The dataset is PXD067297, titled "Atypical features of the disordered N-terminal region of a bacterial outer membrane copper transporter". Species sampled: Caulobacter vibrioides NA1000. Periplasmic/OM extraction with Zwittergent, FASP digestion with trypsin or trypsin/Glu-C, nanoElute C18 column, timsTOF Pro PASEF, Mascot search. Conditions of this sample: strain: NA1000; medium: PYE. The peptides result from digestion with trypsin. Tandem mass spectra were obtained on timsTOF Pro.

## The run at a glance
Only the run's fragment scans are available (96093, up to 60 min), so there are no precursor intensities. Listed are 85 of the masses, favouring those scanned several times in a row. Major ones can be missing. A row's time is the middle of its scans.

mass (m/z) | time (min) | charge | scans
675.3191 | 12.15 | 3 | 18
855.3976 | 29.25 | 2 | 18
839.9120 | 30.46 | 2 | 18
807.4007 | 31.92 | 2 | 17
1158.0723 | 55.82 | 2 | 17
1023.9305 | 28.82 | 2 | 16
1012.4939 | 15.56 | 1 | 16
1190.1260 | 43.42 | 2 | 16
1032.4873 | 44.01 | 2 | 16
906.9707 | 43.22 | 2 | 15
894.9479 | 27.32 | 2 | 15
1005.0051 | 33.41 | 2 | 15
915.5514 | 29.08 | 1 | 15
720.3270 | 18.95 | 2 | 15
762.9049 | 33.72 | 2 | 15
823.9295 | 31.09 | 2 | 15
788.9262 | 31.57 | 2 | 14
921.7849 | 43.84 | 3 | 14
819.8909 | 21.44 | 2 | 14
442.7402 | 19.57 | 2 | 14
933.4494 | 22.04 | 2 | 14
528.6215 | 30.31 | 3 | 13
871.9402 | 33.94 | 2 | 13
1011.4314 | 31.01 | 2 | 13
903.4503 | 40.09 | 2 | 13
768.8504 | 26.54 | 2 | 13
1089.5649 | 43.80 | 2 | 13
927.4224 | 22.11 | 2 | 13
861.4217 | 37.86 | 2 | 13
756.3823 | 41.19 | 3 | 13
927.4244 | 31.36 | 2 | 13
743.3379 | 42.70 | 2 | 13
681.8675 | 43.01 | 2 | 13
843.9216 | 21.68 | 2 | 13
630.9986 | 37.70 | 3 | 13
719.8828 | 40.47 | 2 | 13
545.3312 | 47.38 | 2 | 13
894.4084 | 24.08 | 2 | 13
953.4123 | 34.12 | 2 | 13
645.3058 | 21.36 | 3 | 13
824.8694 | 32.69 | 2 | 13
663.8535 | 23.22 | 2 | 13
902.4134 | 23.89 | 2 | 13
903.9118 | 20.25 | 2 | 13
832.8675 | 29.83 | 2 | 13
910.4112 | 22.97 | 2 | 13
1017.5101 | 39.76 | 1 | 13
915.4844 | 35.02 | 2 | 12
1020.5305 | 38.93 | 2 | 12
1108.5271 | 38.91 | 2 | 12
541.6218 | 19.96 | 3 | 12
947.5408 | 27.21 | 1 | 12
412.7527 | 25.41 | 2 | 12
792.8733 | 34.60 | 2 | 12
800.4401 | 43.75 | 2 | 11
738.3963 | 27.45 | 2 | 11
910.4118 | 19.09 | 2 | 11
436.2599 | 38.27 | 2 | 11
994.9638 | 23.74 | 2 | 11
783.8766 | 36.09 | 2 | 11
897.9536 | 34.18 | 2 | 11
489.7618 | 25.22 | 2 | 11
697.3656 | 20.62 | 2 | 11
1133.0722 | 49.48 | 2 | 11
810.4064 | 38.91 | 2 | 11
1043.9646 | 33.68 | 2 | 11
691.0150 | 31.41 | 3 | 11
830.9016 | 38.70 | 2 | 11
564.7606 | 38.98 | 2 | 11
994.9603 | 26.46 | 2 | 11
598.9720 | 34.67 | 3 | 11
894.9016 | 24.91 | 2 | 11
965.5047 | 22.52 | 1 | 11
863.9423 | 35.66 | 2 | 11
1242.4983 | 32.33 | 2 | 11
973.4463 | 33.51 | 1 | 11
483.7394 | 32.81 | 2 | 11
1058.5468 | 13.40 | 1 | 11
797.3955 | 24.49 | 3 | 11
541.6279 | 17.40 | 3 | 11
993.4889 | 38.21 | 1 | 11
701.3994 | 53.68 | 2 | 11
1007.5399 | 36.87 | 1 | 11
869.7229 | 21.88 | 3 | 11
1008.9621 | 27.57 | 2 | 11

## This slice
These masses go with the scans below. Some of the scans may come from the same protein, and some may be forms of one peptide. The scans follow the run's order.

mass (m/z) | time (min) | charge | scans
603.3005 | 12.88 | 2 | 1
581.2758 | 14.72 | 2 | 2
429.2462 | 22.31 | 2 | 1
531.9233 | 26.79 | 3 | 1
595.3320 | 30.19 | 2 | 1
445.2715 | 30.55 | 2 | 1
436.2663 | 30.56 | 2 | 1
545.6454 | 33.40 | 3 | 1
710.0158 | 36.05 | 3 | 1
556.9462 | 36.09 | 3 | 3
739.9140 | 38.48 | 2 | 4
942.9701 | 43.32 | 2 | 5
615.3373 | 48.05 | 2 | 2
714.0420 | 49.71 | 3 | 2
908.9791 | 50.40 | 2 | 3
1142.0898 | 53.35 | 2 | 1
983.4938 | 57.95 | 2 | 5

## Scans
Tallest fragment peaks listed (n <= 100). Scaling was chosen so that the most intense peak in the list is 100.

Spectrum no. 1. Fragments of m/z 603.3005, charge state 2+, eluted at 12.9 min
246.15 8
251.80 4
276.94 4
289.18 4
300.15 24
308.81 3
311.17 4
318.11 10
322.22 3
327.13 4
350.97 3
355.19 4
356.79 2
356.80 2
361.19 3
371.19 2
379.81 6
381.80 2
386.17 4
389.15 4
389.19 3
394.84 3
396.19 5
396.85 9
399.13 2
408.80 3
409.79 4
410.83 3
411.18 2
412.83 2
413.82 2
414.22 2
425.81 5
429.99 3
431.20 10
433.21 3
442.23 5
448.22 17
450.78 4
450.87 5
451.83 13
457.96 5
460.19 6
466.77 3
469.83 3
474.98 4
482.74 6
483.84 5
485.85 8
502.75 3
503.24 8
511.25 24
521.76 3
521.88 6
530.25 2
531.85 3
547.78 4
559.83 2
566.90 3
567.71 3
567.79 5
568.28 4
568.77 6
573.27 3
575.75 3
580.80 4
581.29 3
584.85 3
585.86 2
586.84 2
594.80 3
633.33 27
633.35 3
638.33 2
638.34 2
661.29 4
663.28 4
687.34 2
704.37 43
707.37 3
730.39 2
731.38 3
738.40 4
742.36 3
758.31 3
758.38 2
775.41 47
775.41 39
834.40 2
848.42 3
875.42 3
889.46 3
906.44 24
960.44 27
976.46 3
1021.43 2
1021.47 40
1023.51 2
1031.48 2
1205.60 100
Interpretation: AIDMAAK[+57.0215]SDAR (prob. 45%) or ALDMAAK[+57.0215]SDAR (prob. 45%)
Protein: Glutamyl-tRNA(Gln) amidotransferase subunit A (gatA, B8GZJ5)
Annotation for the leading candidate:
  1205.60 prec
  775.41 y7
  704.37 y6
  1021.47 y9
  960.44 b9
  633.33 y5
  300.15 b3
  511.25 y9²⁺
  906.44 y8
  448.22 y4
  318.11 DMA internal
  431.20 b4
  246.15 y2
  567.79 y10²⁺
  389.15 DMAA internal
  594.80 prec-NH3²⁺
  573.27 b6
  371.19 b7-NH3²⁺
  1031.48 b10
  758.38 b7
  730.39 a7
  687.34 y6-NH3

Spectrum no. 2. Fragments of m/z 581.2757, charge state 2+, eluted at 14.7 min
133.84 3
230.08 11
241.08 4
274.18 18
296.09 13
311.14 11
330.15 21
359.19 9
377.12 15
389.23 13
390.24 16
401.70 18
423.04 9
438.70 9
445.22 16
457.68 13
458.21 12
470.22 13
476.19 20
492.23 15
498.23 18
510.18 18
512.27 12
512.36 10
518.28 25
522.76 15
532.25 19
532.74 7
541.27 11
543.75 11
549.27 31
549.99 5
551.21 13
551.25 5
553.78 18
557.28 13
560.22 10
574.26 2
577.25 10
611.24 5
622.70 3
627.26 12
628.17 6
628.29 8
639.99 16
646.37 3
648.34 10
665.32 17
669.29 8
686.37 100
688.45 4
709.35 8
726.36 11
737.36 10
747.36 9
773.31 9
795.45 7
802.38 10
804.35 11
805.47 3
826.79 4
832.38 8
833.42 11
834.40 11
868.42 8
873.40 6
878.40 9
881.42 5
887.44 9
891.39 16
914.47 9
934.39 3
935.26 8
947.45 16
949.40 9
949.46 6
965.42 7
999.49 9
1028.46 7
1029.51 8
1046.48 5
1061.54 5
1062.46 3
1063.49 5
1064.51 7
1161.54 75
Interpretation: VDNM[+15.9949]PAEIEK (prob. 99%)
Protein: Glutamyl-tRNA(Gln) amidotransferase subunit A (gatA, B8GZJ5)
Annotation:
  686.37 y6
  1161.54 prec
  549.27 prec-CH4SO²⁺
  518.28 y4
  476.19 b4
  947.45 y8
  389.23 y3
  627.26 b6-NH3
  311.14 b3-H2O
  833.42 y7
  773.31 b7
  1062.46 y9

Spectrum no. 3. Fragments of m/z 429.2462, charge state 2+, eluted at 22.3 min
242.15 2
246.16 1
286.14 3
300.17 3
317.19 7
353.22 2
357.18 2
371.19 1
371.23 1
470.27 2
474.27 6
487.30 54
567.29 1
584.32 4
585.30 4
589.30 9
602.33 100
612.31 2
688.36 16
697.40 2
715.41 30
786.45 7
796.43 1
Interpretation: AAIDGLAAR (prob. 99%)
Protein: Glutamyl-tRNA(Gln) amidotransferase subunit A (gatA, B8GZJ5)
Annotation:
  602.33 y6
  487.30 y5
  715.41 y7
  786.45 y8
  317.19 y3
  584.32 y6-H2O
  585.30 y6-NH3
  286.14 IDG internal
  300.17 y3-NH3
  357.18 AIDG internal
  697.40 y7-H2O
  242.15 GLA internal
  470.27 y5-NH3
  246.16 y2
  371.19 b4

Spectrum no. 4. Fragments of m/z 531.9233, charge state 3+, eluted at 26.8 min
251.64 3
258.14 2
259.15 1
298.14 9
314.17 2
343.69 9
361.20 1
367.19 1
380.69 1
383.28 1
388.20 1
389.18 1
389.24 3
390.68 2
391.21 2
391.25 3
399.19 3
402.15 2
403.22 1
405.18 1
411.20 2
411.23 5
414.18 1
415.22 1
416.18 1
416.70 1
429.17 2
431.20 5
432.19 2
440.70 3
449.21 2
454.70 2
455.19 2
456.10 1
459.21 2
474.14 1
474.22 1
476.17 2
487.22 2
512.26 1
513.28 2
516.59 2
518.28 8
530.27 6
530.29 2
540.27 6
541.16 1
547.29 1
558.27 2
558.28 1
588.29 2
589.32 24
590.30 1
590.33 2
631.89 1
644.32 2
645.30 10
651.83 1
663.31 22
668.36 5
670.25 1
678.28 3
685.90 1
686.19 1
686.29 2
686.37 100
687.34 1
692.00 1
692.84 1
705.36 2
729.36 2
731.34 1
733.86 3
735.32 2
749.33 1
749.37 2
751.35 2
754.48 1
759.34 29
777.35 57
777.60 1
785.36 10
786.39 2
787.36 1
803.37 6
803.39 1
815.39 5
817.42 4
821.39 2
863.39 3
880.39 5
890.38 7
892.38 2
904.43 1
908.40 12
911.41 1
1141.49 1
Compared with scan 2, the neutral mass is about 432.21 Da heavier. Shared peaks include scan 2's y3, y4 and y6. Shifted by that mass: that scan's b4 to 908.40 (b7 here).
Interpretation: EYRVDNMPAEIEK (prob. 99%)
Protein: Glutamyl-tRNA(Gln) amidotransferase subunit A (gatA, B8GZJ5)
Annotation:
  686.37 y6
  777.35 b6
  759.34 b6-H2O
  589.32 y5
  663.31 b5
  908.40 b7
  645.30 b5-H2O
  298.14 PAE internal
  343.69 y6²⁺
  518.28 y4
  890.38 b7-H2O
  540.27 PAEIE internal
  530.27 b4-H2O
  880.39 a7
  431.20 b3-H2O
  668.36 y6-H2O
  817.42 y7
  389.24 y3
  258.14 y2-H2O
  314.17 AEI internal
  449.21 b3
  454.70 b7²⁺
  432.19 b3-NH3
  414.18 NMPA internal
  389.18 b6²⁺

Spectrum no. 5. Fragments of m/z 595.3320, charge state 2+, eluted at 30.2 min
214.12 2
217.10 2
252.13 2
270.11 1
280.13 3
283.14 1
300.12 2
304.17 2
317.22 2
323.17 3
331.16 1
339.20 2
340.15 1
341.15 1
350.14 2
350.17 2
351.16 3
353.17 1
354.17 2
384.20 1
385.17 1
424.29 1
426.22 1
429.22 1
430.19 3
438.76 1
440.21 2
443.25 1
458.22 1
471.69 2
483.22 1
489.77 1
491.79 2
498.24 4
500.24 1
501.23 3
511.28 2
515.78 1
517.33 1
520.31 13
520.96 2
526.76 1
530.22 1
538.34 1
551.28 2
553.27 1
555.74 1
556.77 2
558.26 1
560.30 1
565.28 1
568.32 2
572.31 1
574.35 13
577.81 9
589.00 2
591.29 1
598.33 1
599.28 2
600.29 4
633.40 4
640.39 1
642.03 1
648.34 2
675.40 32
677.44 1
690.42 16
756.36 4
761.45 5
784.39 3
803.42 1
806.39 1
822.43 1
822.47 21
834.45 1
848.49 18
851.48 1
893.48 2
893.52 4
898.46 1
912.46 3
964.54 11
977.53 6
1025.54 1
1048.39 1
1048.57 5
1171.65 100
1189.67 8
Interpretation: QPAAFTGTVGIK (prob. 99%)
Protein: Glutamyl-tRNA(Gln) amidotransferase subunit A (gatA, B8GZJ5)
Annotation:
  675.40 y7
  822.47 y8
  574.35 y6
  964.54 y10
  893.52 y9
  498.24 b5-NH3
  756.36 b8-H2O
  280.13 b3-NH3
  912.46 b10-H2O
  351.16 b4-NH3
  317.22 y3
  599.28 b6-NH3
  1025.54 b11-H2O
  517.33 y5

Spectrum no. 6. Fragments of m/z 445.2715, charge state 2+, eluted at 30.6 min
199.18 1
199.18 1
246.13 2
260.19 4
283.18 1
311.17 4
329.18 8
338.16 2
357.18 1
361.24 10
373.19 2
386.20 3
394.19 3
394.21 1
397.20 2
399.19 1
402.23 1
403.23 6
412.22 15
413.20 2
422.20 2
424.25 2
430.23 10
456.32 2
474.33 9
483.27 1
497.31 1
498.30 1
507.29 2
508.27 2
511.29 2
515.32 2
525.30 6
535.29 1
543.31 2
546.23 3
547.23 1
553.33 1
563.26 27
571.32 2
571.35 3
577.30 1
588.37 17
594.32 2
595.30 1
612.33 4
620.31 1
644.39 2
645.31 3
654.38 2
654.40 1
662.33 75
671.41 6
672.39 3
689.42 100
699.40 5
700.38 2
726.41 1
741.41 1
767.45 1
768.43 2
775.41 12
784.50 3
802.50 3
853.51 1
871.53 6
Interpretation: SLTNLTLK (prob. 99%)
Protein: Glutamyl-tRNA(Gln) amidotransferase subunit A (gatA, B8GZJ5)
Annotation:
  689.42 y6
  588.37 y5
  430.23 TNLT internal
  361.24 y3
  474.33 y4
  329.18 LTN internal
  671.41 y6-H2O
  260.19 y2
  311.17 LTN-H2O internal
  612.33 b6-H2O
  802.50 y7
  672.39 y6-NH3
  571.35 y5-NH3
  784.50 y7-H2O
  456.32 y4-H2O
  511.29 b5-H2O
  399.19 b4-NH3
  726.41 b7-NH3
Likely interfering peptide: LIVC[+57.0215]IDR, charge 2, m/z 444.75; its peaks: y3 403.23, y4 563.26, y5 662.33, y6 775.41

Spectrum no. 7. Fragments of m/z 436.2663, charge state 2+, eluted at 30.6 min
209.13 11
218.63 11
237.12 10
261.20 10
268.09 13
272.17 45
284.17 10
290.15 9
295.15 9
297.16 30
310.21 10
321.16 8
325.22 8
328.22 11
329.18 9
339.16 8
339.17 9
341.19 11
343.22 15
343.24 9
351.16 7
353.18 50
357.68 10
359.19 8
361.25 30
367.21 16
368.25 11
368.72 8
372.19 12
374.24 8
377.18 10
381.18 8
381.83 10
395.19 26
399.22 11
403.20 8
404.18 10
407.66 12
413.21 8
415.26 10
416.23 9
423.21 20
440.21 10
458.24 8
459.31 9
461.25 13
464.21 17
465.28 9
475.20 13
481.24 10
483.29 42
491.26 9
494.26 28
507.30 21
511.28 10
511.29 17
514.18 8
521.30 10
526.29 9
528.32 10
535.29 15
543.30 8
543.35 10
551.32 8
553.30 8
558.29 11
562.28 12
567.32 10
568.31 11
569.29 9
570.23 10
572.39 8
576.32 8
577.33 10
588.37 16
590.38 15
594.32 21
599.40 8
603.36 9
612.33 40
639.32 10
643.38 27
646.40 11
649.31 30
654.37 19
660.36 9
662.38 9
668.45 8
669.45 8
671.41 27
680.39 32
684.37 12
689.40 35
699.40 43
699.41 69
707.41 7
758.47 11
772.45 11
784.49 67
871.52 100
Against scan 6, this peptide measures about 18.01 Da lighter. Recurring here: scan 6's y3 and y5. Moved by the same mass: scan 6's y6 to 671.41, y7 to 784.49.
Interpretation: SLT[-18.0106]NLTLK (prob. 85%)
Protein: Glutamyl-tRNA(Gln) amidotransferase subunit A (gatA, B8GZJ5)
Annotation:
  871.52 prec
  784.49 y7
  483.29 a5
  612.33 b6
  361.25 y3
  494.26 b5-NH3
  671.41 y6
  594.32 b6-H2O
  654.37 y6-NH3
  511.29 b5
  588.37 y5
  343.24 y3-H2O
  381.18 b4-NH3
  707.41 b7-H2O

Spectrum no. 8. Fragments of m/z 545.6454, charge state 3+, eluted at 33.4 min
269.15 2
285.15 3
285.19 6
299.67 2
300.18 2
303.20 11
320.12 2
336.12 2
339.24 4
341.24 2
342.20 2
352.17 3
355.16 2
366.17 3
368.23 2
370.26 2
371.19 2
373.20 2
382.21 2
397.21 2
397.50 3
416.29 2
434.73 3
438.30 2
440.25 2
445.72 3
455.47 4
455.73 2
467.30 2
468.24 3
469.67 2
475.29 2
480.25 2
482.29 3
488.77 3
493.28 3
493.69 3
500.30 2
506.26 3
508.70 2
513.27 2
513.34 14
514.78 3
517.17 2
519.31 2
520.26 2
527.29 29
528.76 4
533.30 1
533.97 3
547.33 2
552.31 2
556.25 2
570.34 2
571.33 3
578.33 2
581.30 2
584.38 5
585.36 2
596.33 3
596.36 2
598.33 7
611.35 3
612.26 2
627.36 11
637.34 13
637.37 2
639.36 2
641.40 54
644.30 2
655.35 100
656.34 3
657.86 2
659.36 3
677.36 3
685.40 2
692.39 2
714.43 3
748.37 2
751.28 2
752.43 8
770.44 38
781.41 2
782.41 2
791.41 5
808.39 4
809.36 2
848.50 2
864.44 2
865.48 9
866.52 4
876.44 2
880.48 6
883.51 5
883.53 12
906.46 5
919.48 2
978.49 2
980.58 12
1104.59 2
Interpretation: RALGEAGPLEGAPLGVK (prob. 99%)
Protein: Glutamyl-tRNA(Gln) amidotransferase subunit A (gatA, B8GZJ5)
Annotation:
  655.35 b7
  641.40 y7
  770.44 y8
  527.29 b5
  513.34 y5
  637.34 b7-H2O
  980.58 y10
  883.53 y9
  303.20 y3
  627.36 a7
  865.48 b9
  752.43 y8-H2O
  598.33 b6
  285.19 y3-H2O
  584.38 y6
  482.29 y10-NH3²⁺
  488.77 b10-H2O²⁺
  397.21 GPLE internal
  657.86 b14-H2O²⁺
  416.29 y4
  371.19 ALGE internal
  299.67 b6²⁺
  581.30 b6-NH3
  570.34 a6
  1104.59 b12-H2O
  519.31 y11²⁺

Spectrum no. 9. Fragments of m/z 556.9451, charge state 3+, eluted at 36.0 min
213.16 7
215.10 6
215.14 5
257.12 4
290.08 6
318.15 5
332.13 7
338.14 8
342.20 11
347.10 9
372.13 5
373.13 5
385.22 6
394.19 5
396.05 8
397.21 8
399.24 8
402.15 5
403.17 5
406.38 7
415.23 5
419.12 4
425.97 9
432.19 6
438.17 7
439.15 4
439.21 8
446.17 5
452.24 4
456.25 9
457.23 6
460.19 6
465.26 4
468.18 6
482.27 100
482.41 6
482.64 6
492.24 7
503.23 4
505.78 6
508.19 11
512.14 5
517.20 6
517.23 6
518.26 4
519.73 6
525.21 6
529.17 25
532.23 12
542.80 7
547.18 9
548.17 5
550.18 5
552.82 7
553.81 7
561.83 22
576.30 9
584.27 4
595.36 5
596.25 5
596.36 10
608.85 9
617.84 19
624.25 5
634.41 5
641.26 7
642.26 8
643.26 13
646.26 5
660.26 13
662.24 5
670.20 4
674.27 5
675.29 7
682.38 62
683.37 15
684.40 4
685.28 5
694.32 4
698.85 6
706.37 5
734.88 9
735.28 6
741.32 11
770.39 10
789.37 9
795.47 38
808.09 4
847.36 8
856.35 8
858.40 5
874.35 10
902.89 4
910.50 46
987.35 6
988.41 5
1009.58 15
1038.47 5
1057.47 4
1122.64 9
Interpretation: EAGC[+57.0215]EIVDISLPHTK (prob. 99%)
Protein: Glutamyl-tRNA(Gln) amidotransferase subunit A (gatA, B8GZJ5)
Annotation:
  482.27 y4
  682.38 y6
  910.50 y8
  795.47 y7
  529.17 b5-H2O
  561.83 y10²⁺
  617.84 y11-NH3²⁺
  1009.58 y9
  660.26 b6
  741.32 b7-H2O
  770.39 y14²⁺
  874.35 b8
  347.10 GC[+57.0215]E internal
  547.18 b5
  1122.64 y10
  734.88 y13²⁺
  856.35 b8-H2O
  642.26 b6-H2O
  552.82 y10-H2O²⁺
  213.16 IV internal
  385.22 y3
  215.10 VD internal
  290.08 C[+57.0215]E internal
  457.23 EIVD internal
  595.36 y5
  706.37 y12²⁺

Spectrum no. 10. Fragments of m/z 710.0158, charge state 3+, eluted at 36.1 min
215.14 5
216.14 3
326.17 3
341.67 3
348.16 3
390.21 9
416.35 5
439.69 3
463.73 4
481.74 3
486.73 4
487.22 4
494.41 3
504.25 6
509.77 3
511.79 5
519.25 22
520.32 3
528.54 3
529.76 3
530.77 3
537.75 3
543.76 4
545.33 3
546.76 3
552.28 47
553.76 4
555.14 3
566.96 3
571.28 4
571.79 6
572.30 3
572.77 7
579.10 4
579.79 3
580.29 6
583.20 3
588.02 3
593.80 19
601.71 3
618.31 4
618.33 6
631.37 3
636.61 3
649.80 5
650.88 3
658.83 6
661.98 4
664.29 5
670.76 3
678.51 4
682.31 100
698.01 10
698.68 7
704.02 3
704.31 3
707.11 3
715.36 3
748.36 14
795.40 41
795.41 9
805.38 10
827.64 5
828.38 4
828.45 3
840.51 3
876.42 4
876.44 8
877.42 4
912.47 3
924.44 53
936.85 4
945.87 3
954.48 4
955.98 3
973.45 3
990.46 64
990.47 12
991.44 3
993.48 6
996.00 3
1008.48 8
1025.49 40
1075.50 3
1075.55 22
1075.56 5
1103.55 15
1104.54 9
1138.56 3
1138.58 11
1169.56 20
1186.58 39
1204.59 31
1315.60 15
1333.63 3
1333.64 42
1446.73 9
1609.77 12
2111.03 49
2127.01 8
Interpretation: YGLREEGANLTEIYENTR (prob. 99%)
Protein: Glutamyl-tRNA(Gln) amidotransferase subunit A (gatA, B8GZJ5)
Annotation:
  682.31 y5
  990.46 b9
  924.44 y7
  552.28 b10²⁺
  1333.64 b12
  795.40 y6
  1025.49 y8
  1186.58 b11-H2O
  1204.59 b11
  519.25 y4
  1075.55 a10
  593.80 b11-H2O²⁺
  1103.55 b10
  748.36 b6
  1609.77 b14
  1138.58 y9
  805.38 b7
  1446.73 b13
  390.21 y3
  1008.48 y8-NH3
  504.25 y8-H2O²⁺
  215.14 LT internal
  618.31 y10-NH3²⁺
  486.73 b9-H2O²⁺
  543.76 b10-NH3²⁺
  954.48 y16²⁺
  876.42 b8
  487.22 b9-NH3²⁺
  715.36 b13-NH3²⁺
  704.02 prec-H2O³⁺
  341.67 y5²⁺
  973.45 b9-NH3

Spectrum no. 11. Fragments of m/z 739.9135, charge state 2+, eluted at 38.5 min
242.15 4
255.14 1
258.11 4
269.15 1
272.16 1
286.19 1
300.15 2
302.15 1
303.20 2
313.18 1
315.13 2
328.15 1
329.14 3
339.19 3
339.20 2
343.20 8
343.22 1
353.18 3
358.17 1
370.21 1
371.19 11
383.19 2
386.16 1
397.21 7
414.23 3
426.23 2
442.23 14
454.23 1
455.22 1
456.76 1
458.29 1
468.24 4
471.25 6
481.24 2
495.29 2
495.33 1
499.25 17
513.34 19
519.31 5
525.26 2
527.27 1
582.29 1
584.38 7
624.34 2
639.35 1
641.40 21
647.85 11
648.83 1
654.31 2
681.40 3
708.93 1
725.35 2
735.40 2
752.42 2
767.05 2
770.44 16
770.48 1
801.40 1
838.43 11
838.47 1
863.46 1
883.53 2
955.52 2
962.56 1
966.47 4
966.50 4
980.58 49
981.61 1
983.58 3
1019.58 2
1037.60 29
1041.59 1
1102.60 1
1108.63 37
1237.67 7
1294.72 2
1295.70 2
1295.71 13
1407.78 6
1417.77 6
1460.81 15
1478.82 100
Relative to scan 8, this peptide measures about 156.10 Da lighter. Shared peaks include scan 8's y3, y5, y6, y7, y8, y9, y10 and y11²⁺. Moved by the same mass: that scan's b5 to 371.19 (b4 here), b6 to 442.23 (b5 here), b7 to 499.25 (b6 here).
Interpretation: ALGEAGPLEGAPLGVK (prob. 99%)
Protein: Glutamyl-tRNA(Gln) amidotransferase subunit A (gatA, B8GZJ5)
Annotation:
  1478.82 prec
  980.58 y10
  1108.63 y12
  1037.60 y11
  641.40 y7
  513.34 y5
  499.25 b6
  770.44 y8
  442.23 b5
  371.19 b4
  647.85 y14²⁺
  838.43 b9
  343.20 a4
  397.21 GPLE internal
  1237.67 y13
  584.38 y6
  471.25 a6
  1407.78 y15
  519.31 y11²⁺
  258.11 GEA internal
  966.50 b11
  468.24 PLEGA internal
  242.15 b3
  353.18 b4-H2O
  414.23 a5
  315.13 GEAG internal
  1294.72 y14
  339.20 AGPL internal
  883.53 y9
  481.24 b6-H2O
  752.42 y8-H2O
  300.15 LGE internal
  303.20 y3
  1019.58 y11-H2O
  639.35 y14-NH3²⁺
  962.56 y10-H2O

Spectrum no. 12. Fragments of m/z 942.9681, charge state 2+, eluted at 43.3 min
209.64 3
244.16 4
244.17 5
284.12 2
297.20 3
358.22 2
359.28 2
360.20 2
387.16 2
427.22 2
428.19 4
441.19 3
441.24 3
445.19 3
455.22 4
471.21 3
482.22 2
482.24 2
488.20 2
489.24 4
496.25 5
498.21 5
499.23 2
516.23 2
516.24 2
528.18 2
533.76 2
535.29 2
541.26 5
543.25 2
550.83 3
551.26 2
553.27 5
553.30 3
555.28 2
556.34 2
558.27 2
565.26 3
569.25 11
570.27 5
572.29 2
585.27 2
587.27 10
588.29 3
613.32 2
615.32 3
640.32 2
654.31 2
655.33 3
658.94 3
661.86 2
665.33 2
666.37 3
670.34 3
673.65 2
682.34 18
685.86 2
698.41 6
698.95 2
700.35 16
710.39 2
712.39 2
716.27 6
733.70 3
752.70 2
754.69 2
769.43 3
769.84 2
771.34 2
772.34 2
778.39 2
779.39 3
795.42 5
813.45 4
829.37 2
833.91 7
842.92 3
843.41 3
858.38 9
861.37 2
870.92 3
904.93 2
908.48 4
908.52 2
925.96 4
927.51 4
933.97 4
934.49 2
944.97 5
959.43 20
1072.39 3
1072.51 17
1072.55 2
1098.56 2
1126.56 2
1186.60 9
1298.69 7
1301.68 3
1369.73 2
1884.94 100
Interpretation: TVEDAALLLTSMSGHDPK (prob. 99%)
Protein: Glutamyl-tRNA(Gln) amidotransferase subunit A (gatA, B8GZJ5)
Annotation:
  1884.94 prec
  959.43 y9
  682.34 b7-H2O
  1072.51 y10
  700.35 b7
  569.25 b6-H2O
  587.27 b6
  858.38 y8
  1298.69 y12
  833.91 y16-H2O²⁺
  498.21 b5-H2O
  795.42 b8-H2O
  496.25 y4
  553.27 y5
  244.17 y2
  933.97 prec-H2O²⁺
  813.45 b8
  445.19 b4
  842.92 y16²⁺
  471.21 y9-H2O²⁺
  640.32 y6
  778.39 y15²⁺
  387.16 EDAA internal
  908.52 b9-H2O
  1369.73 y13
  771.34 y7
  516.23 b5

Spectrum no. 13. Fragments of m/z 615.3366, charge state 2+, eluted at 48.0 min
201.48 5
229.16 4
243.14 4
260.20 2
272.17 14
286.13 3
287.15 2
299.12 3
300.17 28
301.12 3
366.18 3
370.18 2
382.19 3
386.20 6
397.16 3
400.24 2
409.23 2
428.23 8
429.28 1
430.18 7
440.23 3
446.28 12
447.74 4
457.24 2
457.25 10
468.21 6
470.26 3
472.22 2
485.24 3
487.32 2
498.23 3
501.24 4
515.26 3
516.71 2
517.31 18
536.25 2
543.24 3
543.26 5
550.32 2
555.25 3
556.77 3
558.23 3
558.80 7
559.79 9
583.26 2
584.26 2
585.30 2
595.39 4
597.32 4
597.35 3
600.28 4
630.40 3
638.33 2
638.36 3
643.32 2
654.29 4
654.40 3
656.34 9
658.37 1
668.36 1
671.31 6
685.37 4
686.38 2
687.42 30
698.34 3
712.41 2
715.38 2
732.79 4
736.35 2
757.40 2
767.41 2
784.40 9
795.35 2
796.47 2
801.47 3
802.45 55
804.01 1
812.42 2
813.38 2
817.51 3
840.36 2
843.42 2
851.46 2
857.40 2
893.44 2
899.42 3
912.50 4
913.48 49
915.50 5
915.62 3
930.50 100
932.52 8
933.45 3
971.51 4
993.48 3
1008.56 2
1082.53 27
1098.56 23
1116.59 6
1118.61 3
Interpretation: LWQDGIAWLK (prob. 99%)
Protein: Glutamyl-tRNA(Gln) amidotransferase subunit A (gatA, B8GZJ5)
Annotation:
  930.50 y8
  802.45 y7
  913.48 y8-NH3
  687.42 y6
  300.17 b2
  1098.56 y9-H2O
  517.31 y4
  272.17 a2
  446.28 y3
  784.40 b7
  428.23 b3
  558.80 y9²⁺
  1116.59 y9
  543.26 b4
  600.28 b5
  912.50 y8-H2O
  515.26 a4
  301.12 QDG internal
  630.40 y5
  400.24 a3
  260.20 y2
  457.24 y8-NH3²⁺
  583.26 b5-NH3

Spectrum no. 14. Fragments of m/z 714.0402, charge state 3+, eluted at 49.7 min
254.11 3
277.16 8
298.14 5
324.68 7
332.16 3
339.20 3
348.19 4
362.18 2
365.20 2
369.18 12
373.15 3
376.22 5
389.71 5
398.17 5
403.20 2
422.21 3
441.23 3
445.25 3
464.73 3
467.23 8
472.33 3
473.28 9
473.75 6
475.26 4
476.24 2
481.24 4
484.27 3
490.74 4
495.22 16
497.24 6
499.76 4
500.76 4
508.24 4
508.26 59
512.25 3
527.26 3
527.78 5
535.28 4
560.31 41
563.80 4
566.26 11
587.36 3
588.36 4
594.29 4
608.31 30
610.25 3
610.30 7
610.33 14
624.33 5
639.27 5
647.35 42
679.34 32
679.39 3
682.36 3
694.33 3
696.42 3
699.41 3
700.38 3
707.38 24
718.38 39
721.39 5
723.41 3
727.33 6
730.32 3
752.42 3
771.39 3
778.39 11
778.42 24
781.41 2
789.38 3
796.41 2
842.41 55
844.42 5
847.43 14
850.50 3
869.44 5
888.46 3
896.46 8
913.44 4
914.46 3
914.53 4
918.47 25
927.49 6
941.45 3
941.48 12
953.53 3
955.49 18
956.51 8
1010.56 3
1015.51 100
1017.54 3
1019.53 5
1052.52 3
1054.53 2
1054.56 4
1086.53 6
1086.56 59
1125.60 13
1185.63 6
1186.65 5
Interpretation: YALPAYYIVAPAEASSNLAR (prob. 98%)
Protein: Glutamyl-tRNA(Gln) amidotransferase subunit A (gatA, B8GZJ5)
Annotation:
  1015.51 y10
  508.26 y10²⁺
  1086.56 y11
  842.41 b7
  647.35 y6
  560.31 y5
  718.38 y7
  679.34 b6
  608.31 PAYYI internal
  918.47 y9
  707.38 PAYYIV internal
  955.49 b8
  495.22 PAYY internal
  847.43 y8
  1125.60 b10
  369.18 APAE internal
  473.28 y4
  277.16 YI internal
  1185.63 y12
  927.49 a8
  298.14 PAE internal
  499.76 y10-NH3²⁺
  348.19 b3
  1054.56 b9
  535.28 y11-NH3²⁺
  339.20 VAPA internal
  888.46 y17-NH3²⁺
  445.25 b4
  700.38 y7-H2O

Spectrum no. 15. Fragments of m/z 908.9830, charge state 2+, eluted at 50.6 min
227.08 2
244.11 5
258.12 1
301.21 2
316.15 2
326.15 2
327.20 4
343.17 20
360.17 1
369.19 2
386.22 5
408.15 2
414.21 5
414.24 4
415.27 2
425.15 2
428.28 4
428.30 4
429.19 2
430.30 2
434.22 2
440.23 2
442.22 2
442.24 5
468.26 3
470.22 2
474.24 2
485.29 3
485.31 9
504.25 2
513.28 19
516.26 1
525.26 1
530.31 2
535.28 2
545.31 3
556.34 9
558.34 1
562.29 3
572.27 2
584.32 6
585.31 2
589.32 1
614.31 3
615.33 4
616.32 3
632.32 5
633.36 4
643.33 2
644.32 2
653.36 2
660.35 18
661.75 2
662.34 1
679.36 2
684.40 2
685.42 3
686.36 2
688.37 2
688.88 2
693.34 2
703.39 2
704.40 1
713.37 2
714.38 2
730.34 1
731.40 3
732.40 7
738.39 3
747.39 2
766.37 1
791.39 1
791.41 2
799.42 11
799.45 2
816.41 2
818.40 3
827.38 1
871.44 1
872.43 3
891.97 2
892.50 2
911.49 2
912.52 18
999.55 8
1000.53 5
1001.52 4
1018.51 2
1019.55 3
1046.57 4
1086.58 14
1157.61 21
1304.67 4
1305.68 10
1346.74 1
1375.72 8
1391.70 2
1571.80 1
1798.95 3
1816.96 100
Interpretation: WGVVAFASSLDQAGPIAK (prob. 99%)
Protein: Glutamyl-tRNA(Gln) amidotransferase subunit A (gatA, B8GZJ5)
Annotation:
  1816.96 prec
  1157.61 y12
  343.17 b3
  513.28 b5
  912.52 y9
  660.35 b6
  1086.58 y11
  799.42 y8
  485.31 y5
  556.34 y6
  1375.72 y14
  999.55 y10
  244.11 b2
  442.24 b4
  1000.53 b10-H2O
  1304.67 y13
  428.28 y4
  327.20 GVVA internal
  731.40 b7
  485.29 a5
  703.39 a7
  684.40 y7
  316.15 SLD internal
  688.88 y14²⁺+i
  679.36 y14-H2O²⁺
  644.32 y13-NH3²⁺
  535.28 y11-NH3²⁺
  713.37 b7-H2O
  688.37 y14²⁺

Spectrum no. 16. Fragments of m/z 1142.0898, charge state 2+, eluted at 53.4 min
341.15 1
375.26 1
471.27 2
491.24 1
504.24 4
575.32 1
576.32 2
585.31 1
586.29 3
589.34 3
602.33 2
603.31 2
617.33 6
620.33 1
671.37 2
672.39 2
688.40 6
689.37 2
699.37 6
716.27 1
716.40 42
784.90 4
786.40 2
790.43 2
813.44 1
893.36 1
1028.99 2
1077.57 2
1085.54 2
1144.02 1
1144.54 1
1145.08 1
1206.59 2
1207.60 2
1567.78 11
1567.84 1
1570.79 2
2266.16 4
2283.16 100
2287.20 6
Interpretation: ILENFVPTYESTVTSQLWR (prob. 99%)
Protein: Glutamyl-tRNA(Gln) amidotransferase subunit A (gatA, B8GZJ5)
Annotation:
  2283.16 prec
  716.40 b6
  1567.78 y13
  699.37 b6-NH3
  688.40 a6
  617.33 b5
  504.24 LENF internal
  1085.54 y18²⁺
  602.33 y4
  790.43 y6
  689.37 y5
  1028.99 y17²⁺
  671.37 y5-H2O
  1206.59 b10
  1077.57 b9
  813.44 b7
  585.31 y4-NH3

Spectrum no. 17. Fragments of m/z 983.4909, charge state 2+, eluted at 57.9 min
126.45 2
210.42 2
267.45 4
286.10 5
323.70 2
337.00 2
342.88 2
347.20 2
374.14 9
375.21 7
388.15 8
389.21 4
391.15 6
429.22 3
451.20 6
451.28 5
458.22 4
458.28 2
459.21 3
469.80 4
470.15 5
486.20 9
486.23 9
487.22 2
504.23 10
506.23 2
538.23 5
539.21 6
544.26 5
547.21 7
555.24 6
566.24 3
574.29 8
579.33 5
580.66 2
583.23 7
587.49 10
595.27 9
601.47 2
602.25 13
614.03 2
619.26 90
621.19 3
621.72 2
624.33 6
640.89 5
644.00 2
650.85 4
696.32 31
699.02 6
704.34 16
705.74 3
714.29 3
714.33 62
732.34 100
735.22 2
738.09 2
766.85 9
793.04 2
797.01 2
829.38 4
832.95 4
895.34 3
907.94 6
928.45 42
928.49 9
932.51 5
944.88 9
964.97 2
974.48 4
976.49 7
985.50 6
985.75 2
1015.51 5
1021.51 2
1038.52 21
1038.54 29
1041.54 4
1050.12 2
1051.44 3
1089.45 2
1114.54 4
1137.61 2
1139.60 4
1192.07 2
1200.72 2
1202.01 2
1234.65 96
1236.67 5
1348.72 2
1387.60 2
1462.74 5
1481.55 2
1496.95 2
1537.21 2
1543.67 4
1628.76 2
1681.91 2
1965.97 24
Interpretation: DSTSLDIPVPDFTQFVGK (prob. 90%)
Protein: Glutamyl-tRNA(Gln) amidotransferase subunit A (gatA, B8GZJ5)
Annotation:
  732.34 b7
  1234.65 y11
  619.26 b6
  714.33 b7-H2O
  928.45 b9
  1038.52 y9
  704.34 a7
  504.23 b5
  486.23 b5-H2O
  391.15 b4
  1462.74 y13
  974.48 prec-H2O²⁺
  1021.51 y9-NH3
  1137.61 y10

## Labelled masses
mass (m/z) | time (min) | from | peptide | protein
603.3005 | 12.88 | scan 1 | AIDMAAK[+57.0215]SDAR (I or L uncertain) | gatA
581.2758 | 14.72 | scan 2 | VDNM[+15.9949]PAEIEK | gatA
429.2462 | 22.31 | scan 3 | AAIDGLAAR | gatA
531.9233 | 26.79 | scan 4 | EYRVDNMPAEIEK | gatA
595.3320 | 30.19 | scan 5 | QPAAFTGTVGIK | gatA
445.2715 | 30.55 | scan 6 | SLTNLTLK | gatA
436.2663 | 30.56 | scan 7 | SLT[-18.0106]NLTLK | gatA
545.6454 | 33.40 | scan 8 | RALGEAGPLEGAPLGVK | gatA
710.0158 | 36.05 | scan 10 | YGLREEGANLTEIYENTR | gatA
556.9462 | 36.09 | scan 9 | EAGC[+57.0215]EIVDISLPHTK | gatA
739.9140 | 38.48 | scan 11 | ALGEAGPLEGAPLGVK | gatA
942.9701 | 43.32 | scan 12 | TVEDAALLLTSMSGHDPK | gatA
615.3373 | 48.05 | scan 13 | LWQDGIAWLK | gatA
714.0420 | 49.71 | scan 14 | YALPAYYIVAPAEASSNLAR | gatA
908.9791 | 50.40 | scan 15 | WGVVAFASSLDQAGPIAK | gatA
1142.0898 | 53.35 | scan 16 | ILENFVPTYESTVTSQLWR | gatA
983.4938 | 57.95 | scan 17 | DSTSLDIPVPDFTQFVGK | gatA

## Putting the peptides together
- Scans 1, 2, 3, 4, 5, 6, 7, 8, 9, 10, 11, 12, 13, 14, 15, 16 and 17: 16 peptides of Glutamyl-tRNA(Gln) amidotransferase subunit A (gatA, B8GZJ5). These scans cover residues 2-18, 50-77, 93-111, 184-195, 204-257, 269-326 and 332-349 of its 489 residues.